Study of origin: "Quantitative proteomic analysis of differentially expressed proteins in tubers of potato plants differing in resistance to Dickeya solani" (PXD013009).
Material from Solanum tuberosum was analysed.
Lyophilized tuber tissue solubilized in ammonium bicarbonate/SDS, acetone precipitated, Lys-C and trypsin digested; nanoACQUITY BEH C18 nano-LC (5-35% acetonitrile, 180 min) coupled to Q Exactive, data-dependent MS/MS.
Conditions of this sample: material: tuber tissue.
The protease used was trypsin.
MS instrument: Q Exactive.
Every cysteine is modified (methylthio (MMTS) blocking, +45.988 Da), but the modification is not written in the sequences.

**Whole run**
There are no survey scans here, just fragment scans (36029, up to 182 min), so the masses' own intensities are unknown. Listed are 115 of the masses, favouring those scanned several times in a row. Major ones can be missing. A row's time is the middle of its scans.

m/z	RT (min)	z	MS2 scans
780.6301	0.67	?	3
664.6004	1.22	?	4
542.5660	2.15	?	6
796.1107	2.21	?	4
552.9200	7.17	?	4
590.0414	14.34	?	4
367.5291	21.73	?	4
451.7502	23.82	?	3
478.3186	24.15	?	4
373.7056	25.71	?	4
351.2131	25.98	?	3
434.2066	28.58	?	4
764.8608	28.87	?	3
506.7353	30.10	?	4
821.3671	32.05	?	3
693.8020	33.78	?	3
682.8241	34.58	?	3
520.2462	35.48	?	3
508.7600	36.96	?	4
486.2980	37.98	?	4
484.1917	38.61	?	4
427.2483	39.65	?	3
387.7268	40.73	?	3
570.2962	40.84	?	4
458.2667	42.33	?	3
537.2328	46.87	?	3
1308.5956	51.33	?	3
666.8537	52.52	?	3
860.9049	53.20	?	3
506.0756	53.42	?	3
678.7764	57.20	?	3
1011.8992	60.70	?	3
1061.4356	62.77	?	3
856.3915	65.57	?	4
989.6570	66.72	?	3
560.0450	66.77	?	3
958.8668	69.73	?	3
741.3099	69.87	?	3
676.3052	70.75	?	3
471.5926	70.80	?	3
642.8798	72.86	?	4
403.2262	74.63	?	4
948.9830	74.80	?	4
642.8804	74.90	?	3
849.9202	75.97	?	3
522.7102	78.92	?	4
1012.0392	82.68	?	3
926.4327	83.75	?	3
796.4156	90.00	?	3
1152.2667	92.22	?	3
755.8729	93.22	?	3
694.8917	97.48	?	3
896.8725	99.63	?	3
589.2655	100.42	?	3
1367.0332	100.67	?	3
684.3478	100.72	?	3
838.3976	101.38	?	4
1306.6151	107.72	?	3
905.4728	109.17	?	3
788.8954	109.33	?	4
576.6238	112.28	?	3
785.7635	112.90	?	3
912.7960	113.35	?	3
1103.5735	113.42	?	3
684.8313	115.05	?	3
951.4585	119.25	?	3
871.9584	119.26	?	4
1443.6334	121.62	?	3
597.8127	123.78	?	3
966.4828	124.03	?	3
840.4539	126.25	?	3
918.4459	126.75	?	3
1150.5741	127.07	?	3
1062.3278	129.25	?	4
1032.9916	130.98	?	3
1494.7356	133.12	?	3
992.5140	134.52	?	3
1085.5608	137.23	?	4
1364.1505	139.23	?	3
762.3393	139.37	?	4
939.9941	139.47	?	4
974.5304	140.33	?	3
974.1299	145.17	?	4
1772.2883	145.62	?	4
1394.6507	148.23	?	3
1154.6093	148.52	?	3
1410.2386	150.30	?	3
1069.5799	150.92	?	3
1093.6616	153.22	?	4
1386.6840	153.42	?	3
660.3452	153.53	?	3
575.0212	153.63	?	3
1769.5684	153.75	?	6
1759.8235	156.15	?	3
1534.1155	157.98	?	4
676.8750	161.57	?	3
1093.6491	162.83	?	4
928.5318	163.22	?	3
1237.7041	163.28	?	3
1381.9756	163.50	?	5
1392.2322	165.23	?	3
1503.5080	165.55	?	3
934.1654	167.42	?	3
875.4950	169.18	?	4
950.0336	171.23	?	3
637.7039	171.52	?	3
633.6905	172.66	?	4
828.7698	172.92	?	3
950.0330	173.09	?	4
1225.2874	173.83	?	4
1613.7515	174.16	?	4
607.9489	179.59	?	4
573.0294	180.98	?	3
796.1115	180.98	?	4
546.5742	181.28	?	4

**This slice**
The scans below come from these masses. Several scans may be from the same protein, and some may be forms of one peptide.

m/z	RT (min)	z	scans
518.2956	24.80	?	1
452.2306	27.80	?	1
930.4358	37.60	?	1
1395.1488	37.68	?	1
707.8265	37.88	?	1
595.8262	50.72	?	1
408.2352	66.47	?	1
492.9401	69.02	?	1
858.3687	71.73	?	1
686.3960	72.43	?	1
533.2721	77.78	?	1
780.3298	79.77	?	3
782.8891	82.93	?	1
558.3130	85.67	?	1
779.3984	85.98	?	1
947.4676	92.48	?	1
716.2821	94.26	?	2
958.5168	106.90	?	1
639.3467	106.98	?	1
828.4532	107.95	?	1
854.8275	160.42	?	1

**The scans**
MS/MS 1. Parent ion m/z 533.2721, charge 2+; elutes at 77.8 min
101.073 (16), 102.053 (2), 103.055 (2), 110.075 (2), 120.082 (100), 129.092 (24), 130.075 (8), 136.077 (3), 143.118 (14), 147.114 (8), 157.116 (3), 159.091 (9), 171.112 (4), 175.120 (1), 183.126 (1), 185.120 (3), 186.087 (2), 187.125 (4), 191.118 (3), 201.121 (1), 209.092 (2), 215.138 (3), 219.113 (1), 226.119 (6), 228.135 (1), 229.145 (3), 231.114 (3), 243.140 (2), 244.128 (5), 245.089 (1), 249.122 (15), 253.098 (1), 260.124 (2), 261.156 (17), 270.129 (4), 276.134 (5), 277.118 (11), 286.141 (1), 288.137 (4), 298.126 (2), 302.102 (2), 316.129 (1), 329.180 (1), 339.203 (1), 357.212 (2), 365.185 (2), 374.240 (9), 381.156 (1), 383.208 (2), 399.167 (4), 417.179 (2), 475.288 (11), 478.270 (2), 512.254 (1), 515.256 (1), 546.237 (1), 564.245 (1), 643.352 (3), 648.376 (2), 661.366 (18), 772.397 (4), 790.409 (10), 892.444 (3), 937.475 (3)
Peptide call: GAFEWTLNK
Reliability: 99%
Close rivals: none close
Protein: UspA domain-containing protein (KY290_012241, A0ABQ7W2Y2)
Fragment annotation:
120.08: immonium F
661.37: y5
261.16: y2
249.12: internal FE-CO
475.29: y4
277.12: internal FE
790.41: y6
374.24: y3
159.09: immonium W
147.11: y1
276.13: b3
244.13: y2-NH3
399.17: internal EWT-H2O
772.40: y6-H2O
191.12: internal AF-CO
937.48: y7
229.15: y4-H2O++
643.35: y5-H2O
215.14: internal TL
417.18: internal EWT
357.21: y3-NH3
219.11: internal AF
316.13: internal EW
228.14: internal LN
329.18: internal TLN
564.25: internal FEWT

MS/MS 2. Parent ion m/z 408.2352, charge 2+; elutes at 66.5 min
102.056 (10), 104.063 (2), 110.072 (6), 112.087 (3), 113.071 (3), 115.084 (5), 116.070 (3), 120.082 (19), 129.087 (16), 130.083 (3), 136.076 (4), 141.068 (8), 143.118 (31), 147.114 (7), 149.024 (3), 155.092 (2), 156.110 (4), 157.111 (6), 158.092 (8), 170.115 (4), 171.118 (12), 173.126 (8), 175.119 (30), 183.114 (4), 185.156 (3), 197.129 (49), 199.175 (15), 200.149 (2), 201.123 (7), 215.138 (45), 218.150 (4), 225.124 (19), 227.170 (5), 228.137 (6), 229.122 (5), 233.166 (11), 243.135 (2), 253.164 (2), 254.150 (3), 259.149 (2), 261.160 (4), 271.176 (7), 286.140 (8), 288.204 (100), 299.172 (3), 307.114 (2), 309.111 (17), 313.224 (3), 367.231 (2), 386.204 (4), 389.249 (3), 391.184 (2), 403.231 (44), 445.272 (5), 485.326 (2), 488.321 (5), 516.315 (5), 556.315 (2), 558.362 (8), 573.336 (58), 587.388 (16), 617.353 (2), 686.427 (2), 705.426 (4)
Peptide call: ELGLDLR
Reliability: 99%
Close rivals: none close
Protein: ubiquitinyl hydrolase 1 (LOC102602101, M0ZTJ4)
Fragment annotation:
288.20: y2
573.34: y5
215.14: a2
403.23: y3
175.12: y1
225.12: b2-H2O
102.06: a1
158.09: y1-NH3
286.14: internal GLD
271.18: y2-NH3
157.11: y1-H2O
516.32: y4
386.20: y3-NH3
112.09: immonium R-NH3
243.14: b2
686.43: y6
556.32: y5-NH3

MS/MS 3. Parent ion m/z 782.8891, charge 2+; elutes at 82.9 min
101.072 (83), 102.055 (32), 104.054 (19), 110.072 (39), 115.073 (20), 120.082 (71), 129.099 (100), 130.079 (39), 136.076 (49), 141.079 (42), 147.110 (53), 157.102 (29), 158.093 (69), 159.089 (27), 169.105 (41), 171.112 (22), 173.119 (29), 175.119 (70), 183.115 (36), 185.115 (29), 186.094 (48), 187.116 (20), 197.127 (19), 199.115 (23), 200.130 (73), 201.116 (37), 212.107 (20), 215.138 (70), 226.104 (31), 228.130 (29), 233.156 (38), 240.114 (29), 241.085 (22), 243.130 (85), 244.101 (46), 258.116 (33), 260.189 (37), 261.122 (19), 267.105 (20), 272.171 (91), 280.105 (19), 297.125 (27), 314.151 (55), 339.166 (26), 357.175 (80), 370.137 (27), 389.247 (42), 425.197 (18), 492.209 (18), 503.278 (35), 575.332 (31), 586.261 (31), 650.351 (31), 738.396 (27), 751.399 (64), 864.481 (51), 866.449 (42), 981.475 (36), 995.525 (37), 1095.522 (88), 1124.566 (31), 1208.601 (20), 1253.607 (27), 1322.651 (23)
Peptide call: IENINDQYWTLR
Reliability: 99%
Close rivals: none close
Protein: ubiquitinyl hydrolase 1 (LOC102602101, M0ZTJ4)
Fragment annotation:
1095.52: y8
243.13: b2
357.18: b3
215.14: a2
175.12: y1
158.09: y1-NH3
136.08: immonium Y
866.45: y6
389.25: y3
981.48: y7
102.06: immonium E
575.33: y4
738.40: y5
159.09: immonium W
339.17: b3-H2O
1322.65: y10
1208.60: y9

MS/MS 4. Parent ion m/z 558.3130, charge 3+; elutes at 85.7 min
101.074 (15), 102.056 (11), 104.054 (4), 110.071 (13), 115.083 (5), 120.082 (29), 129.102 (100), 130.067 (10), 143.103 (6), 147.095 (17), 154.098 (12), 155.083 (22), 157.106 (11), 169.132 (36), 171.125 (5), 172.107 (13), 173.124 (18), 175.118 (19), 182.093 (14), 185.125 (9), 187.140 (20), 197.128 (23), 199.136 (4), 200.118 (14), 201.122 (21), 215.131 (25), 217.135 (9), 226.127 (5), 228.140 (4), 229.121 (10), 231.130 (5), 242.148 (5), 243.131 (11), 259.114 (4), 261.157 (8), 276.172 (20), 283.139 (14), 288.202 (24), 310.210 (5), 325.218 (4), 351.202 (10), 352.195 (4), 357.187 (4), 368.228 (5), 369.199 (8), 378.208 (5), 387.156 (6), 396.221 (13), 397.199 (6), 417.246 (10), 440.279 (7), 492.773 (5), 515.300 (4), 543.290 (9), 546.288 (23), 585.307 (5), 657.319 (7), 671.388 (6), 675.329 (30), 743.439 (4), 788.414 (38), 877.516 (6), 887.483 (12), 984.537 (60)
Peptide call: QATIFKPVLEEELR
Reliability: 99%
Close rivals: none close
Protein: glycerol kinase (KY290_018962, A0ABQ7VFT7)
Fragment annotation:
984.54: y8
788.41: y6
675.33: y5
120.08: immonium F
288.20: y2
546.29: y4
175.12: y1
182.09: b2-H2O
283.14: b3-H2O
172.11: a2
396.22: b4-H2O
887.48: y7
102.06: immonium E
417.25: y3
543.29: b5-H2O
657.32: y5-H2O
671.39: b6-H2O
492.77: y8++
310.21: internal PVL

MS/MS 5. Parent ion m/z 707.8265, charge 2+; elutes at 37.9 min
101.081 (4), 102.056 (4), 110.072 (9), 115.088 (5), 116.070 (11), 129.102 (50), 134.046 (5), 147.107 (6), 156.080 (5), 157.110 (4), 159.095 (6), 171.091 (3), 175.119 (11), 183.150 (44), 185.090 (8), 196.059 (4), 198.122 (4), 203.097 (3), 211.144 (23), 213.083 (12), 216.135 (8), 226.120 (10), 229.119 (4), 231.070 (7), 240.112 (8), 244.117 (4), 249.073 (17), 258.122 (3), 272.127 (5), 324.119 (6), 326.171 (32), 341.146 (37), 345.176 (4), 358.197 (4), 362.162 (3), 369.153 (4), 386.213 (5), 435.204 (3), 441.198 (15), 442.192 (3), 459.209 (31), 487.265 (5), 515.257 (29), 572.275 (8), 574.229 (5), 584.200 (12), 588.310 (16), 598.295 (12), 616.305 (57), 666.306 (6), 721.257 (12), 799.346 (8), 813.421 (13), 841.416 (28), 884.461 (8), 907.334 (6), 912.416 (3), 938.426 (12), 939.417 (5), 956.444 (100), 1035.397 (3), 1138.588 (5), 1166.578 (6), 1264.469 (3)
Peptide call: RSAAETPQDPIDD
Reliability: 99%
Close rivals: none close
Protein: UspA domain-containing protein (KY290_012241, A0ABQ7W2Y2)
Fragment annotation:
956.44: b9
616.31: b6
183.15: internal PI-CO
341.15: internal PQD
326.17: internal DPI
459.21: y4
515.26: b5
841.42: b8
211.14: internal PI
249.07: y2
588.31: a6
441.20: y4-H2O
813.42: a8
598.30: b6-H2O
938.43: b9-H2O
226.12: internal PQ
799.35: y7
666.31: internal PQDPID
1166.58: b11
386.21: b4
487.27: a5
134.05: y1
939.42: b9-NH3
574.23: y5
272.13: internal AAE
1138.59: a11
229.12: internal ID
198.12: internal PQ-CO
102.06: immonium E
442.19: internal TPQD
Likely interfering peptide: SKEQEEKNDQWHCMER, 3+, precursor 708.30. Ions: y1 175.12, b2 216.14, b3 345.18, y3 435.20, y4 584.20, y5 721.26, y6 907.33, y7 1035.40, y9 1264.47

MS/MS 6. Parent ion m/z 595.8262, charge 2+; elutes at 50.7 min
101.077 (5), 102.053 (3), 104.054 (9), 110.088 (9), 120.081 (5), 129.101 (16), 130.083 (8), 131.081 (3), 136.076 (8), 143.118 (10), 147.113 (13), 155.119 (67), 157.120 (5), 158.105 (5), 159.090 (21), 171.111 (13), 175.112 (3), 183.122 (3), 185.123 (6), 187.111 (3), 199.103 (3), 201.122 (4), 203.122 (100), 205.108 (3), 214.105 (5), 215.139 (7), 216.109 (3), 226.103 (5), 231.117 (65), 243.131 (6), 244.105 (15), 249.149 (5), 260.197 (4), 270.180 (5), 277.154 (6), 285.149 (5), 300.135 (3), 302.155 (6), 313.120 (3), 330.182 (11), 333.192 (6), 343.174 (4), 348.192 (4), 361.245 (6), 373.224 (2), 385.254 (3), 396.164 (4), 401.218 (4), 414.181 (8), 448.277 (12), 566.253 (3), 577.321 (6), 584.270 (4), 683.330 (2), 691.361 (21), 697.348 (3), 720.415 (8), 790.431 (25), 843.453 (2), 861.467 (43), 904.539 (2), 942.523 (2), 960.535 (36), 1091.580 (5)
Peptide call: VMVAVNESTIK
Reliability: 99%
Close rivals: none close
Protein: UspA domain-containing protein (KY290_012241, A0ABQ7W2Y2)
Fragment annotation:
203.12: a2
231.12: b2
861.47: y8
960.54: y9
790.43: y7
691.36: y6
129.10: y1-H2O
147.11: y1
171.11: internal VA
448.28: y4
330.18: b3
143.12: internal VA-CO
104.05: immonium M
215.14: internal TI
361.25: y3
577.32: y5
302.16: internal MVA
270.18: internal VAV
1091.58: y10
401.22: b4
260.20: y2
373.22: a4
942.52: y9-H2O
843.45: y8-H2O

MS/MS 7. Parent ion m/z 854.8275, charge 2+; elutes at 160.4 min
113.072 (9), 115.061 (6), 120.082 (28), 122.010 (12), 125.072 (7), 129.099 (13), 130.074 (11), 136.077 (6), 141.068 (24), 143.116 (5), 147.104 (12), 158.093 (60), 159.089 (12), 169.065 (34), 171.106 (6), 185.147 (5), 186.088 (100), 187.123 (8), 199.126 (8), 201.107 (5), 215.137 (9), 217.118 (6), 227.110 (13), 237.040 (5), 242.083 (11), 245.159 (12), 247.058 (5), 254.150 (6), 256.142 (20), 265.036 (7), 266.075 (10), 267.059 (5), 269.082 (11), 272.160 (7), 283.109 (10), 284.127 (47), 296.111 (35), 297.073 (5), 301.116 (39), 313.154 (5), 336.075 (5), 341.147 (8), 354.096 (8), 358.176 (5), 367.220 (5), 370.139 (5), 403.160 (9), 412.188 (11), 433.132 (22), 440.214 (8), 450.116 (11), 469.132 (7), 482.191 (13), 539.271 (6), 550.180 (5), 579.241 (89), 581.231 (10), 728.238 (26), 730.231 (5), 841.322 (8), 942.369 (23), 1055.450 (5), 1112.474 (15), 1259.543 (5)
Peptide call: NADCFGITLCPWCK
Reliability: 75%
Close rivals: NADCFGLTLCPWCK, 20%
I/L variants: identical fragment masses.
Protein: Clone PI1176 metallocarboxypeptidase inhibitor mRNA (A0A097H167)
Fragment annotation (first sequence):
186.09: b2
579.24: y4
158.09: a2
301.12: b3
296.11: y2
120.08: immonium F
728.24: y5
942.37: y7
1112.47: y9
482.19: y3
159.09: immonium W
450.12: b4
215.14: internal IT
841.32: y6
354.10: internal CFG
272.16: internal GIT
254.15: internal GIT-H2O
247.06: internal CP
297.07: internal CF
1259.54: y10
1055.45: y8

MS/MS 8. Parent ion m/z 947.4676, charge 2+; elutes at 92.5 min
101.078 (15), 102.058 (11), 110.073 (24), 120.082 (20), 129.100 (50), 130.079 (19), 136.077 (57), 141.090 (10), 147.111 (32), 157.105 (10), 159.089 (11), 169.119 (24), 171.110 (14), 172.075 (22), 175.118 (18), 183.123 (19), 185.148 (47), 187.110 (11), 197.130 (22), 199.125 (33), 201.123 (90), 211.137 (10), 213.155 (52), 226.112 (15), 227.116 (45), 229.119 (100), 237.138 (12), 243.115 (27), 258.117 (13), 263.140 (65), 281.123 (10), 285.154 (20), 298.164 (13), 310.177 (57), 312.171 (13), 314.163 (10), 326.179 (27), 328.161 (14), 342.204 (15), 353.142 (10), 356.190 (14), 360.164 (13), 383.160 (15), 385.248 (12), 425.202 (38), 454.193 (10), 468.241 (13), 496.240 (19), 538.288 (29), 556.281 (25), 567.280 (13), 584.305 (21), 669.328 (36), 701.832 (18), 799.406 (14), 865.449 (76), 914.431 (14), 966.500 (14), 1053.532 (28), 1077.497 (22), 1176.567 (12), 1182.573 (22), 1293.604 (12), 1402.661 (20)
Peptide call: DLIGNAQESTPVMLDYK
Reliability: 99%
Close rivals: none close
Protein: Phosphoserine aminotransferase (KY290_014895, A0ABQ7VR00)
Fragment annotation:
229.12: b2
201.12: a2
865.45: y7
310.18: y2
136.08: immonium Y
425.20: y3
669.33: y5
147.11: y1
538.29: y4
1053.53: y9
556.28: internal PVMLD
1182.57: y10
197.13: internal PV
584.31: b6
285.15: internal IGN
496.24: b5-NH3
342.20: b3
966.50: y8
567.28: b6-NH3
1293.60: y11-NH3

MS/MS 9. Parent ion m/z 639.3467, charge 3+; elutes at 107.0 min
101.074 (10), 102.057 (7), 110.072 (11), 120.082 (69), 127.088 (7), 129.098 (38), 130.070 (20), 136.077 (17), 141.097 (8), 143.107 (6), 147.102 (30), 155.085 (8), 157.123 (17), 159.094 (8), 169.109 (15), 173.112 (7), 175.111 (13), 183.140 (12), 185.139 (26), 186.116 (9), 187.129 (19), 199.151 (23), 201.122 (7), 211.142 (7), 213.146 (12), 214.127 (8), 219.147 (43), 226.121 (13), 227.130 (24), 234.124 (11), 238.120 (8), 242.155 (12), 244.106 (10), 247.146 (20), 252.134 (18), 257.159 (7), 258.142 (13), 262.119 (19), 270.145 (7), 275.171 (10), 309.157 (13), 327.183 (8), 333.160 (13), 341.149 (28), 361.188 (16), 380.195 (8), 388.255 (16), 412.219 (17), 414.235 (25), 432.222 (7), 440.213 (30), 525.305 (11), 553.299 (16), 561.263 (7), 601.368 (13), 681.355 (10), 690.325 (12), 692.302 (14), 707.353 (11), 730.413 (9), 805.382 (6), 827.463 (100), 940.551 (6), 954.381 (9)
Peptide call: VFNFAAGPATLPENVLQK
Reliability: 99%
Close rivals: none close
Protein: Phosphoserine aminotransferase (KY290_014895, A0ABQ7VR00)
Fragment annotation:
827.46: y7
120.08: immonium F
219.15: a2
440.21: internal PENV
341.15: internal PEN
414.24: y7++
247.15: b2
252.13: internal PAT-H2O
553.30: internal PENVL
361.19: b3
388.26: y3
601.37: y5
226.12: internal AGP
258.14: y2-NH3
690.33: b7-NH3
707.35: b7
681.36: internal PENVLQ
275.17: y2
730.41: y6
186.12: y3-NH3++
270.15: internal PAT
257.16: y2-H2O
940.55: y8

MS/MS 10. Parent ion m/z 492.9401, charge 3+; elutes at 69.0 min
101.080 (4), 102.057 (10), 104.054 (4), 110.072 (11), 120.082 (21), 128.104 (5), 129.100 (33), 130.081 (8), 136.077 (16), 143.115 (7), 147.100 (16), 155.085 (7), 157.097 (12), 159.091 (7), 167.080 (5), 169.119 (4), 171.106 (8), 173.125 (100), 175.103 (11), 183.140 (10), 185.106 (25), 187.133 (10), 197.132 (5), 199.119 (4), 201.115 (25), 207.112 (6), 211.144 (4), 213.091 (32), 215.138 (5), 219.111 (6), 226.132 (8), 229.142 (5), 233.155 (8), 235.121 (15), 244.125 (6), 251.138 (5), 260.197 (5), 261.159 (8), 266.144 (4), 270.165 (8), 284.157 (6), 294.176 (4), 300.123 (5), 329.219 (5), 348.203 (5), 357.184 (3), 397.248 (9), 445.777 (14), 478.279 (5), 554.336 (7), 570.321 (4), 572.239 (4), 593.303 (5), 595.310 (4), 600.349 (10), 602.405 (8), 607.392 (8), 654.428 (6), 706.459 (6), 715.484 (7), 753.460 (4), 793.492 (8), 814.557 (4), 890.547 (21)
Peptide call: SLSSPDPSVLPHLK
Reliability: 90%
Close rivals: none close
Protein: Probable 26S proteasome non-ATPase regulatory subunit 3 (M1A6K1)
Fragment annotation:
890.55: y8
445.78: y8++
110.07: immonium H
397.25: y7++
607.39: y5
793.49: y7
706.46: y6
260.20: y2

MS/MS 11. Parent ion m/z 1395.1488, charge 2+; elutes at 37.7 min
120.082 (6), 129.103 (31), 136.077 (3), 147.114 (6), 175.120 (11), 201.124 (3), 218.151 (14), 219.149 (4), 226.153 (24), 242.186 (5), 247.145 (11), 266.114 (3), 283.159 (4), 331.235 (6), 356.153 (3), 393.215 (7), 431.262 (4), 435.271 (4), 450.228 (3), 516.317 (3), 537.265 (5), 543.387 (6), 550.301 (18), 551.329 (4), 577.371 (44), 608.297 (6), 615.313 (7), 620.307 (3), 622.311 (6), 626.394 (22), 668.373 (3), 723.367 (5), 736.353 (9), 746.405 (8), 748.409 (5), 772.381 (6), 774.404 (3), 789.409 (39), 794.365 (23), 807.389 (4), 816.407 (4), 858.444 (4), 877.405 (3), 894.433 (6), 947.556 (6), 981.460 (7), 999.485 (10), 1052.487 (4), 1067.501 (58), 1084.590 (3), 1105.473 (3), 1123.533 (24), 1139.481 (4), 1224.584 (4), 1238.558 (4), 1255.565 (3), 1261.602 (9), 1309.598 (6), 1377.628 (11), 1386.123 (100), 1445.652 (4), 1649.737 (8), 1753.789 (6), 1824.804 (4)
Peptide call: QGPKPEEQAAGGSGSVADAASSAQASSTSR
Reliability: 90%
Close rivals: none close
Protein: F1F0-ATPase inhibitor protein (KY290_008443, A0ABQ7WB40)
Fragment annotation:
1386.12: precursor-H2O++
1123.53: y12
175.12: y1
736.35: y7
1649.74: b18-NH3
981.46: y10
1309.60: y14
894.43: b8
608.30: y6
1753.79: y20
537.27: y5
1238.56: y13
1052.49: y11
1824.80: y21
807.39: y8
266.11: b3-NH3
877.41: y20++
620.31: b6-NH3
1255.57: b28-H2O++
450.23: y4

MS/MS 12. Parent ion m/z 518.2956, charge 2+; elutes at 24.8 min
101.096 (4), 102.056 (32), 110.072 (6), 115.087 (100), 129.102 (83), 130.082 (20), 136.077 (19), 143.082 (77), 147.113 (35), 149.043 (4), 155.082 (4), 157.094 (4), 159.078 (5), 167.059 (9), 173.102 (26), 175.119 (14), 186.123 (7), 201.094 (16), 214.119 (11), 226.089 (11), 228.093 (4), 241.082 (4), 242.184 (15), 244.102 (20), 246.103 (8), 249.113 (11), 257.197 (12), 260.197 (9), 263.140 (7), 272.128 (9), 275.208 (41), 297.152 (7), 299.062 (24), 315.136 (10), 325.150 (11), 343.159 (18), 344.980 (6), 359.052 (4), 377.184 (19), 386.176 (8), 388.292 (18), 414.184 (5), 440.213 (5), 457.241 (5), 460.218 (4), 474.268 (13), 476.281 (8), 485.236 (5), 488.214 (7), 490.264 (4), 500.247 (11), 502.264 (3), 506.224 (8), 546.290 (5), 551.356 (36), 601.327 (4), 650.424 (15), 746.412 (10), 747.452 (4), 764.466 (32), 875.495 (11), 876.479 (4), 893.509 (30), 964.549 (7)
Peptide call: AAENVYIKK
Reliability: 99%
Close rivals: none close
Protein: F1F0-ATPase inhibitor protein (KY290_008443, A0ABQ7WB40)
Fragment annotation:
115.09: a2
129.10: y1-H2O
143.08: b2
275.21: y2
551.36: y4
147.11: y1
764.47: y6
102.06: immonium E
893.51: y7
136.08: immonium Y
377.18: internal NVY
343.16: internal ENV
388.29: y3
650.42: y5
474.27: y8-NH3++
257.20: y2-H2O
214.12: internal NV
875.50: y7-H2O
325.15: internal ENV-H2O
272.13: b3
506.22: internal ENVY
186.12: internal NV-CO
964.55: y8
263.14: internal VY
485.24: b5
457.24: a5
876.48: y7-NH3
490.26: internal NVYI

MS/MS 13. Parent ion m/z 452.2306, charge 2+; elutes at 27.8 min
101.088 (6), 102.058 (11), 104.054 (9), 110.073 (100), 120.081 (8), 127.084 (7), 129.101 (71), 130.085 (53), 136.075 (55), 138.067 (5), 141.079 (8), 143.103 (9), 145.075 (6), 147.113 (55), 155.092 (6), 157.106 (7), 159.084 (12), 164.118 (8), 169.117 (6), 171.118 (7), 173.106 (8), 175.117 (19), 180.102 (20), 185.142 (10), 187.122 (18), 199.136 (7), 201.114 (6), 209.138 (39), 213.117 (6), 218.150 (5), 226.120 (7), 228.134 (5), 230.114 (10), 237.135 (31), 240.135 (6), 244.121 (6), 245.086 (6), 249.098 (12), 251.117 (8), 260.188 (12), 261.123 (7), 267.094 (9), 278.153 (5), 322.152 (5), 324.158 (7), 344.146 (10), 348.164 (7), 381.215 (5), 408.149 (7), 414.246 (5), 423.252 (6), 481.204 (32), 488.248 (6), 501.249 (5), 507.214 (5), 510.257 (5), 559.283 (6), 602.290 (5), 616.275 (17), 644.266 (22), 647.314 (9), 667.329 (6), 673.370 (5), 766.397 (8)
Peptide call: HVEDYIK
Reliability: 98%
Close rivals: none close
Protein: Cytidyltransferase-like domain-containing protein (KY290_013796, A0ABQ7VPV3)
Fragment annotation:
110.07: immonium H
129.10: y1-H2O
136.08: immonium Y
147.11: y1
130.09: y1-NH3
209.14: a2
481.20: b4
237.14: b2
644.27: b5
616.28: a5
344.15: internal VED
766.40: y6
348.16: b3-H2O
667.33: y5

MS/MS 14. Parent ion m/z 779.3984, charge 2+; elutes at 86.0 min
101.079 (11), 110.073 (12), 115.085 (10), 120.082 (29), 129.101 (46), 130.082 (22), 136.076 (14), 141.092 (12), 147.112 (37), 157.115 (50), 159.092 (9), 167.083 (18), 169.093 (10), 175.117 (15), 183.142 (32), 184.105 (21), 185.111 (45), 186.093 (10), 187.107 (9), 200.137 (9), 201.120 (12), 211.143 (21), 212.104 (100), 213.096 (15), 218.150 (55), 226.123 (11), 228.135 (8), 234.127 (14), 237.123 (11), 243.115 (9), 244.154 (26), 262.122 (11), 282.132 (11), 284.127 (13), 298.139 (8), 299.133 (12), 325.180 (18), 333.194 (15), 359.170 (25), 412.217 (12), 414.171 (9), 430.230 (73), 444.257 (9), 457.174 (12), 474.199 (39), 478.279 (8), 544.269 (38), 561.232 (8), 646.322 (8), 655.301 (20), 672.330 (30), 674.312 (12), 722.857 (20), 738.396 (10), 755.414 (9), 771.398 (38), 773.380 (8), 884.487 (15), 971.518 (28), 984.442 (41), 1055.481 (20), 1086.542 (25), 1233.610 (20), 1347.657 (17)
Peptide call: IPNFDSLVQNPDAK
Reliability: 99%
Close rivals: none close
Protein: Phosphoserine aminotransferase (KY290_014895, A0ABQ7VR00)
Fragment annotation:
430.23: y4
218.15: y2
129.10: y1-H2O
474.20: internal PNFD
771.40: y7
544.27: y5
147.11: y1
672.33: y6
120.08: immonium F
971.52: y9
1086.54: y10
359.17: internal PNF
211.14: b2
722.86: y13++
655.30: y6-NH3
1233.61: y11
1347.66: y12
884.49: y8
412.22: y4-H2O
674.31: b6
201.12: y2-NH3
200.14: y2-H2O
561.23: internal PNFDS
646.32: a6

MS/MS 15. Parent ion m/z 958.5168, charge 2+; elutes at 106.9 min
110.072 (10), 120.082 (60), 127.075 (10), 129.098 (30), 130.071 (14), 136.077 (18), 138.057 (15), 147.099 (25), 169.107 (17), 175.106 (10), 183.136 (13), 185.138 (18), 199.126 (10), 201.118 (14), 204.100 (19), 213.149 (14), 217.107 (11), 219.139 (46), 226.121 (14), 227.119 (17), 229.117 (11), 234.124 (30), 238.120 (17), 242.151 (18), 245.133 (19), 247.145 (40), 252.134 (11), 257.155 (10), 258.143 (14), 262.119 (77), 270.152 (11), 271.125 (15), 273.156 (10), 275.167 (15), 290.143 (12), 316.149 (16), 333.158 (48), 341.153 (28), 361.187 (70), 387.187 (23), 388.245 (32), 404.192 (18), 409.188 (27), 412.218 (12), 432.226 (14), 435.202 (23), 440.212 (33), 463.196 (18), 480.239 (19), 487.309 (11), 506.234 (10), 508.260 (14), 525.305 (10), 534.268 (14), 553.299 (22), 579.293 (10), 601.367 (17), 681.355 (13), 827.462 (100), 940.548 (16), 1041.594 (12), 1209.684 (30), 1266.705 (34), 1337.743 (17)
Same neutral mass as scan 9, at another charge and at about the same time. Recurring here: that scan's b2, b3, y5, y7 and y8.
Peptide call: VFNFAAGPATLPENVLQK
Reliability: 99%
Close rivals: none close
Protein: Phosphoserine aminotransferase (KY290_014895, A0ABQ7VR00)
Fragment annotation:
827.46: y7
361.19: b3
120.08: immonium F
333.16: internal NFA
247.15: b2
1266.71: y12
440.21: internal PENV
1209.68: y11
409.19: internal FNF
553.30: internal PENVL
404.19: internal NFAA
1337.74: y13
601.37: y5
940.55: y8
258.14: y2-NH3
508.26: b4
226.12: internal AGP
681.36: internal PENVLQ
1041.59: y9
579.29: b5

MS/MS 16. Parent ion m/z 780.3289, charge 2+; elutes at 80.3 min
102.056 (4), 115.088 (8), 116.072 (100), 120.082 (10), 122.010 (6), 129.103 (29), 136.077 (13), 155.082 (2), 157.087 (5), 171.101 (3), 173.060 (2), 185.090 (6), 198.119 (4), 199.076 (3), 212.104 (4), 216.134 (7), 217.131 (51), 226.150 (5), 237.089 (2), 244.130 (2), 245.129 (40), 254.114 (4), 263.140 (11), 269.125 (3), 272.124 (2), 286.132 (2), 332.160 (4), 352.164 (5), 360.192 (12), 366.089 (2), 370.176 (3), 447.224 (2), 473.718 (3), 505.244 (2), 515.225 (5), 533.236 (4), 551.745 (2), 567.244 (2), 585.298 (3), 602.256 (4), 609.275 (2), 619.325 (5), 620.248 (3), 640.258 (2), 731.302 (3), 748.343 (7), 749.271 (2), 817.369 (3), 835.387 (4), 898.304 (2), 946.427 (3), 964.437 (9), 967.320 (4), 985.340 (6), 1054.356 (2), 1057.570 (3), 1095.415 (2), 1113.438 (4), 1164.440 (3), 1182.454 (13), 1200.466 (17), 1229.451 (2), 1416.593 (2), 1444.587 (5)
Peptide call: KSPGGGTYSECSPFP
Reliability: 99%
Close rivals: none close
Protein: Clone PI1176 metallocarboxypeptidase inhibitor mRNA (A0A097H167)
Fragment annotation:
116.07: y1
245.13: y2-H2O
1200.47: b12
1182.45: b12-H2O
136.08: immonium Y
360.19: y3
263.14: y2
120.08: immonium F
964.44: b10
216.13: b2
185.09: internal SP
1444.59: b14
102.06: immonium E
533.24: internal PGGGTY
835.39: b9
1113.44: b11
212.10: internal PGG
332.16: internal SPF
269.13: internal PGGG
585.30: b7
946.43: b10-H2O
473.72: b10-H2O++
447.22: y4
1229.45: y12-H2O
640.26: b13-H2O++
155.08: internal PG
1095.42: b11-H2O
1416.59: a14

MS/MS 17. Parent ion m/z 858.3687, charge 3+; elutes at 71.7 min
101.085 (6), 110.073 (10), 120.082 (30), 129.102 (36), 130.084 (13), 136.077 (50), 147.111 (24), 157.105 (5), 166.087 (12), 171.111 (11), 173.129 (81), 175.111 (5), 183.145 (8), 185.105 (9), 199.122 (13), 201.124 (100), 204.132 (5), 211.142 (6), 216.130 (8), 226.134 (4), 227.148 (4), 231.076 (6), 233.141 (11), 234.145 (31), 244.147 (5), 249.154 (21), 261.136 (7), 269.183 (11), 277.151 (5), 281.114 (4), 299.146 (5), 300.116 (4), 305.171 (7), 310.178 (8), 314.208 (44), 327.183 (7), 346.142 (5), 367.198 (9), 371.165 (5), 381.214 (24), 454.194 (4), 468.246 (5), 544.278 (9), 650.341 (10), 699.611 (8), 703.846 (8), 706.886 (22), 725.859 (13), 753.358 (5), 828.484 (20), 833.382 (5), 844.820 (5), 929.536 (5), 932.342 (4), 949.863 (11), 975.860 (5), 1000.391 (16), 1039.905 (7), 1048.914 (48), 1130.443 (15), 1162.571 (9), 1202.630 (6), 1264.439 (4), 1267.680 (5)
Peptide call: ERQQQEQELAQHIAEEDDDDF
Reliability: 55%
Close rivals: none close
Protein: Probable 26S proteasome non-ATPase regulatory subunit 3 (M1A6K1), if the peptide is right
Fragment annotation:
120.08: immonium F
166.09: y1
110.07: immonium H
753.36: b12++
281.11: y2

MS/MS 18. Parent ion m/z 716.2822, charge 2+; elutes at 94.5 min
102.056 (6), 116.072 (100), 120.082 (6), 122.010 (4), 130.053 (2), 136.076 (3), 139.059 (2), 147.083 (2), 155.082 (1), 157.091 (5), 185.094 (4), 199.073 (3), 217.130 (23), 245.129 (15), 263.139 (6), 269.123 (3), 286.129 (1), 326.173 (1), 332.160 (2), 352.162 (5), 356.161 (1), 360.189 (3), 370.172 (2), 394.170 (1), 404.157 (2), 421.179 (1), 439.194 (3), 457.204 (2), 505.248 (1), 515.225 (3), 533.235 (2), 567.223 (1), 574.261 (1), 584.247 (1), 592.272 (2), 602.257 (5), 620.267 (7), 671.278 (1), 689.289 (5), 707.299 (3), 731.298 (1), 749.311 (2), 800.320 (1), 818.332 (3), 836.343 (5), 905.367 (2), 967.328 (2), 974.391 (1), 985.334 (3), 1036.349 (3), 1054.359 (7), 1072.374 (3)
Against scan 16, this peptide measures about 128.09 Da lighter. Recurring here: that scan's y1, y2 and y3. Shifted by that mass: that scan's b7 to 457.20 (b6 here), b9 to 707.30 (b8 here), b10 to 836.34 (b9 here), b11 to 985.33 (b10 here), b12 to 1072.37 (b11 here).
Peptide call: SPGGGTYSECSPFP
Reliability: 99%
Close rivals: none close
Protein: Clone PI1176 metallocarboxypeptidase inhibitor mRNA (A0A097H167)
Fragment annotation:
116.07: y1
245.13: y2-H2O
1054.36: b11-H2O
620.27: b7
120.08: immonium F
102.06: immonium E
263.14: y2
836.34: b9
602.26: b7-H2O
689.29: b8-H2O
185.09: b2
360.19: y3
136.08: immonium Y
985.33: b10
707.30: b8
269.12: internal PGGG
818.33: b9-H2O
439.19: b6-H2O
1072.37: b11
370.17: internal PGGGT
533.24: internal PGGGTY
457.20: b6
967.33: b10-H2O
592.27: a7
332.16: internal SPF
356.16: b5
155.08: internal PG

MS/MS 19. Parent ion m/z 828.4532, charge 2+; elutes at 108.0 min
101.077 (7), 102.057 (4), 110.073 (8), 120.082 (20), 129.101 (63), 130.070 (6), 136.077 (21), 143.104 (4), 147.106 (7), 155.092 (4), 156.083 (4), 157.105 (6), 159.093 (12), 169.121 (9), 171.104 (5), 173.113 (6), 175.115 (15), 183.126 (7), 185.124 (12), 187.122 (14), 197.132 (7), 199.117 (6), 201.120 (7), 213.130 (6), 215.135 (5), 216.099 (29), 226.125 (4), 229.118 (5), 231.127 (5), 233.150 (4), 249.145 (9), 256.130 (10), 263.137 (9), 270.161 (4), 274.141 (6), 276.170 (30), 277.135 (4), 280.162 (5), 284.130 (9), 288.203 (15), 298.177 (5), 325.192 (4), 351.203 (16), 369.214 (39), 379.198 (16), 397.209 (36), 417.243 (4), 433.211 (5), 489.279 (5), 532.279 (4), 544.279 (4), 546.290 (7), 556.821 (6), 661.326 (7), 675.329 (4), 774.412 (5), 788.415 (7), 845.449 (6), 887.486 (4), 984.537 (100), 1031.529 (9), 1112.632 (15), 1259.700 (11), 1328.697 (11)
Compared with scan 4, the neutral mass is about 17.03 Da lighter. Recurring here: scan 4's y2, y3, y4, y5, y6, y7 and y8.
Peptide call: [-17.0265]-QATIFKPVLEEELR
Reliability: 99%
Close rivals: none close
Protein: glycerol kinase (KY290_018962, A0ABQ7VFT7)
Fragment annotation:
984.54: y8
369.21: a4
397.21: b4
120.08: immonium F
379.20: b4-H2O
1112.63: y9
288.20: y2
1259.70: y10
256.13: a3
788.42: y6
546.29: y4
556.82: y9++
417.24: y3
544.28: b5
887.49: y7
675.33: y5
Likely interfering peptide: TNIPSIWAIGDVTNR, 2+, precursor 828.94. Ions: b2 216.10, y4 489.28, y6 661.33, y7 774.41, y8 845.45, y9 1031.53, y12 1328.70

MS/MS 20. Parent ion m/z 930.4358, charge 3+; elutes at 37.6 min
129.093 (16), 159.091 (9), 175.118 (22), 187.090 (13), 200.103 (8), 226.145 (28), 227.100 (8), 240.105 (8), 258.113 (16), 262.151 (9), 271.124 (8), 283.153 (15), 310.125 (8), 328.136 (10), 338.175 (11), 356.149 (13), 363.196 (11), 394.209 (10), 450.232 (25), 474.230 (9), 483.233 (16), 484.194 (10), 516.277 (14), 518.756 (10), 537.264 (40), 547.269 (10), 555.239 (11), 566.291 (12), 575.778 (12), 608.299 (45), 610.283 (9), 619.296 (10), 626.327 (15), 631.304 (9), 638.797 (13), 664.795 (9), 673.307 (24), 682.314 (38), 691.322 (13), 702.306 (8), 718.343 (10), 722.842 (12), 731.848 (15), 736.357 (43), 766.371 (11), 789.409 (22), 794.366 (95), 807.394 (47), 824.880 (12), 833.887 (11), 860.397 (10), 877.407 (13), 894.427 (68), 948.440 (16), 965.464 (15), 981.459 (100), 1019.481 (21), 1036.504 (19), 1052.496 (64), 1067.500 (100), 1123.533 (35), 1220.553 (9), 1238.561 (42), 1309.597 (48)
The same neutral mass as scan 11, at another charge and at about the same time. Recurring here: scan 11's y7, y8, y10, y11, y12, y13, y14 and y20++.
Peptide call: QGPKPEEQAAGGSGSVADAASSAQASSTSR
Reliability: 99%
Close rivals: none close
Protein: F1F0-ATPase inhibitor protein (KY290_008443, A0ABQ7WB40)
Fragment annotation:
981.46: y10
894.43: b8
1052.50: y11
1309.60: y14
807.39: y8
608.30: y6
736.36: y7
1238.56: y13
537.26: y5
682.31: b15-H2O++
1123.53: y12
450.23: y4
175.12: y1
1019.48: b10-NH3
1036.50: b10
483.23: b9++
948.44: b21++
965.46: b9
731.85: b16-H2O++
638.80: b14-H2O++
691.32: b15++
877.41: y20++
575.78: b12++
824.88: b18-H2O++
363.20: y3
833.89: b18++
766.37: b7
555.24: internal PEEQA
718.34: y7-H2O
619.30: b13++
860.40: b19-H2O++
518.76: b10++
547.27: b11++
394.21: b4-NH3
262.15: y2
610.28: b13-H2O++
1220.55: b13-NH3
474.23: b9-H2O++
200.10: internal QA

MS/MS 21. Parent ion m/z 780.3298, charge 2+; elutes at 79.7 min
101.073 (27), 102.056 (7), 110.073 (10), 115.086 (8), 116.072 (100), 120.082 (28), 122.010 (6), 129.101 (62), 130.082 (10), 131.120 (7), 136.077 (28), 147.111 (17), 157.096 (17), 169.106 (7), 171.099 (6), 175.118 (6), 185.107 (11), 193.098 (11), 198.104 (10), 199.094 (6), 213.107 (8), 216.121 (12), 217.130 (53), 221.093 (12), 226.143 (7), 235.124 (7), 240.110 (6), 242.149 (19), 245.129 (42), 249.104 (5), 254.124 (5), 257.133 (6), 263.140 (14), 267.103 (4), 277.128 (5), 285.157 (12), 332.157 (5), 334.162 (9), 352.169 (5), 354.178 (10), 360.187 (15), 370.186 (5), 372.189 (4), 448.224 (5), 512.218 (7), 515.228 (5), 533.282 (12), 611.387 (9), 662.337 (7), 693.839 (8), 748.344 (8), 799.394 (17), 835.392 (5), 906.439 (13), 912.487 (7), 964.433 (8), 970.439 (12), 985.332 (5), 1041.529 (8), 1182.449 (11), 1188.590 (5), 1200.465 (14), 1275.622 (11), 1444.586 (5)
The same precursor as scan 16. Recurring here: scan 16's b9, b10, b12, b14, y1, y2 and y3.
Peptide call: KSPGGGTYSECSPFP
Reliability: 90%
Close rivals: none close
Protein: Clone PI1176 metallocarboxypeptidase inhibitor mRNA (A0A097H167)
Fragment annotation:
116.07: y1
245.13: y2-H2O
136.08: immonium Y
120.08: immonium F
360.19: y3
263.14: y2
1200.47: b12
1182.45: b12-H2O
964.43: b10
102.06: immonium E
835.39: b9
1444.59: b14

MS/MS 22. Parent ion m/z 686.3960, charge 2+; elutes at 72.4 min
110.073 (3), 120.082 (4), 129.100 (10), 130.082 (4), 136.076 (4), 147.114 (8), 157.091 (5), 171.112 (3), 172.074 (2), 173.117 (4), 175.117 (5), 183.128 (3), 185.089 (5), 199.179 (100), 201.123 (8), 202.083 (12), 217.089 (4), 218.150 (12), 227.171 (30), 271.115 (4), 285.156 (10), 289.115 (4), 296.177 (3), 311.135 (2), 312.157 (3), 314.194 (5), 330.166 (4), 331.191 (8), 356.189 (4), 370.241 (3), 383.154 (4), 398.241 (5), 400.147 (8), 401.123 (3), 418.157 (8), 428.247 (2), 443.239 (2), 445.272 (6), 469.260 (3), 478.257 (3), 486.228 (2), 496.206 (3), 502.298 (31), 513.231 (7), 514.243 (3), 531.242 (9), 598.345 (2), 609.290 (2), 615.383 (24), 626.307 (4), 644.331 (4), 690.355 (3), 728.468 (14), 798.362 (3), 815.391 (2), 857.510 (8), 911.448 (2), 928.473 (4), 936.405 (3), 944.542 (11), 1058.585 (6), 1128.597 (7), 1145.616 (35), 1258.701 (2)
Peptide call: IISNSEIIGNIAK
Reliability: 99%
Close rivals: none close
Protein: glycerol kinase (KY290_018962, A0ABQ7VFT7)
Fragment annotation:
199.18: a2
1145.62: y11
502.30: y5
615.38: y6
728.47: y7
202.08: internal SN
218.15: y2
944.54: y9
285.16: internal IGN
857.51: y8
147.11: y1
418.16: internal SNSE
201.12: y2-NH3
1128.60: y11-NH3
1058.59: y10
398.24: internal IIGN
289.12: internal SNS
330.17: internal SEI
644.33: b6
171.11: internal IG
312.16: internal SEI-H2O
1258.70: y12
428.25: b4
172.07: internal GN

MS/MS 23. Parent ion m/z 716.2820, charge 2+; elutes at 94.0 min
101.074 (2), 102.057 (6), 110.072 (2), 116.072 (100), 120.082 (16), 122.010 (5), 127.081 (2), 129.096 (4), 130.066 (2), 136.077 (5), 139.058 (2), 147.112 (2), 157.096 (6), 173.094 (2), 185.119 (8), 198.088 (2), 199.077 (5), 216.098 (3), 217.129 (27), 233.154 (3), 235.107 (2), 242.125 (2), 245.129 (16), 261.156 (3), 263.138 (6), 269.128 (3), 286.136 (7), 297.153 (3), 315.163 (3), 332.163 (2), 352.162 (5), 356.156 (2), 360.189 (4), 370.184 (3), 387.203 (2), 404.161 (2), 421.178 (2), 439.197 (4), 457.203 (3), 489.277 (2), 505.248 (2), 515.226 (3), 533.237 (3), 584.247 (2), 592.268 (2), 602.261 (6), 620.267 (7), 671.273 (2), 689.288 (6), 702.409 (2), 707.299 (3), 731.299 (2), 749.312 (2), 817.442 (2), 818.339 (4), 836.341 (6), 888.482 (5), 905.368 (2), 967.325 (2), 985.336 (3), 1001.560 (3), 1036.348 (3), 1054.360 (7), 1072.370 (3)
Same precursor as scan 18. Recurring here: that scan's b7, b8, b9, b10, b11, y1, y2 and y3.
Peptide call: SPGGGTYSECSPFP
Reliability: 99%
Close rivals: none close
Protein: Clone PI1176 metallocarboxypeptidase inhibitor mRNA (A0A097H167)
Fragment annotation:
116.07: y1
120.08: immonium F
245.13: y2-H2O
1054.36: b11-H2O
620.27: b7
263.14: y2
157.10: a2
602.26: b7-H2O
836.34: b9
689.29: b8-H2O
136.08: immonium Y
360.19: y3
439.20: b6-H2O
707.30: b8
1072.37: b11
985.34: b10
216.10: internal GGT
457.20: b6
533.24: internal PGGGTY
332.16: internal SPF
198.09: internal GGT-H2O
592.27: a7
967.33: b10-H2O
356.16: b5

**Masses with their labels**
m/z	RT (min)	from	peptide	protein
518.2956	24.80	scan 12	AAENVYIKK	F1F0-ATPase inhibitor protein (A0ABQ7WB40)
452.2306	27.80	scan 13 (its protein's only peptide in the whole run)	HVEDYIK	Cytidyltransferase-like domain-containing protein (A0ABQ7VPV3) (rests on one peptide)
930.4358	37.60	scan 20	QGPKPEEQAAGGSGSVADAASSAQASSTSR	F1F0-ATPase inhibitor protein (A0ABQ7WB40)
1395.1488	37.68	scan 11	QGPKPEEQAAGGSGSVADAASSAQASSTSR	F1F0-ATPase inhibitor protein (A0ABQ7WB40)
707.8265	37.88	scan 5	RSAAETPQDPIDD	UspA domain-containing protein (A0ABQ7W2Y2)
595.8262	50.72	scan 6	VMVAVNESTIK	UspA domain-containing protein (A0ABQ7W2Y2)
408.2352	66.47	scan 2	ELGLDLR	ubiquitinyl hydrolase 1 (M0ZTJ4)
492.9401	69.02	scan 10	SLSSPDPSVLPHLK	Probable 26S proteasome non-ATPase regulatory subunit 3 (M1A6K1)
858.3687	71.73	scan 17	ERQQQEQELAQHIAEEDDDDF (uncertain)	Probable 26S proteasome non-ATPase regulatory subunit 3 (M1A6K1), if the peptide is right
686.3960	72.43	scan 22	IISNSEIIGNIAK	glycerol kinase (A0ABQ7VFT7)
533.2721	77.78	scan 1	GAFEWTLNK	UspA domain-containing protein (A0ABQ7W2Y2)
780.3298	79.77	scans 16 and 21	KSPGGGTYSECSPFP	Clone PI1176 metallocarboxypeptidase inhibitor mRNA (A0A097H167)
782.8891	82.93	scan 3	IENINDQYWTLR	ubiquitinyl hydrolase 1 (M0ZTJ4)
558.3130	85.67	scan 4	QATIFKPVLEEELR	glycerol kinase (A0ABQ7VFT7)
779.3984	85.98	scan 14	IPNFDSLVQNPDAK	Phosphoserine aminotransferase (A0ABQ7VR00)
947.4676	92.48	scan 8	DLIGNAQESTPVMLDYK	Phosphoserine aminotransferase (A0ABQ7VR00)
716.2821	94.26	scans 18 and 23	SPGGGTYSECSPFP	Clone PI1176 metallocarboxypeptidase inhibitor mRNA (A0A097H167)
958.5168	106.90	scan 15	VFNFAAGPATLPENVLQK	Phosphoserine aminotransferase (A0ABQ7VR00)
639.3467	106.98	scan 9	VFNFAAGPATLPENVLQK	Phosphoserine aminotransferase (A0ABQ7VR00)
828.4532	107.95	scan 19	[-17.0265]-QATIFKPVLEEELR	glycerol kinase (A0ABQ7VFT7)
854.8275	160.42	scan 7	NADCFGITLCPWCK (I or L uncertain)	Clone PI1176 metallocarboxypeptidase inhibitor mRNA (A0A097H167)

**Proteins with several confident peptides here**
- Scans 1, 5 and 6: 3 peptides of UspA domain-containing protein (KY290_012241, A0ABQ7W2Y2). These scans cover residues 8-18, 29-37 and 163-175 of its 175 residues.
- Scans 2 and 3: 2 peptides of ubiquitinyl hydrolase 1 (LOC102602101, M0ZTJ4). These scans cover residues 667-673 and 962-973 of its 1111 residues.
- Scans 4, 19 and 22: 2 peptides of glycerol kinase (KY290_018962, A0ABQ7VFT7). These scans cover residues 228-240 and 483-496 of its 518 residues.
- Scans 7, 16, 18, 21 and 23: 3 peptides of Clone PI1176 metallocarboxypeptidase inhibitor mRNA (A0A097H167). These scans cover residues 60-73 and 76-90 of its 90 residues.
- Scans 8, 9, 14 and 15: 3 peptides of Phosphoserine aminotransferase (KY290_014895, A0ABQ7VR00). These scans cover residues 78-95, 204-217 and 287-303 of its 437 residues.
- Scans 11, 12 and 20: 2 peptides of F1F0-ATPase inhibitor protein (KY290_008443, A0ABQ7WB40). These scans cover residues 27-35 and 47-76 of its 114 residues.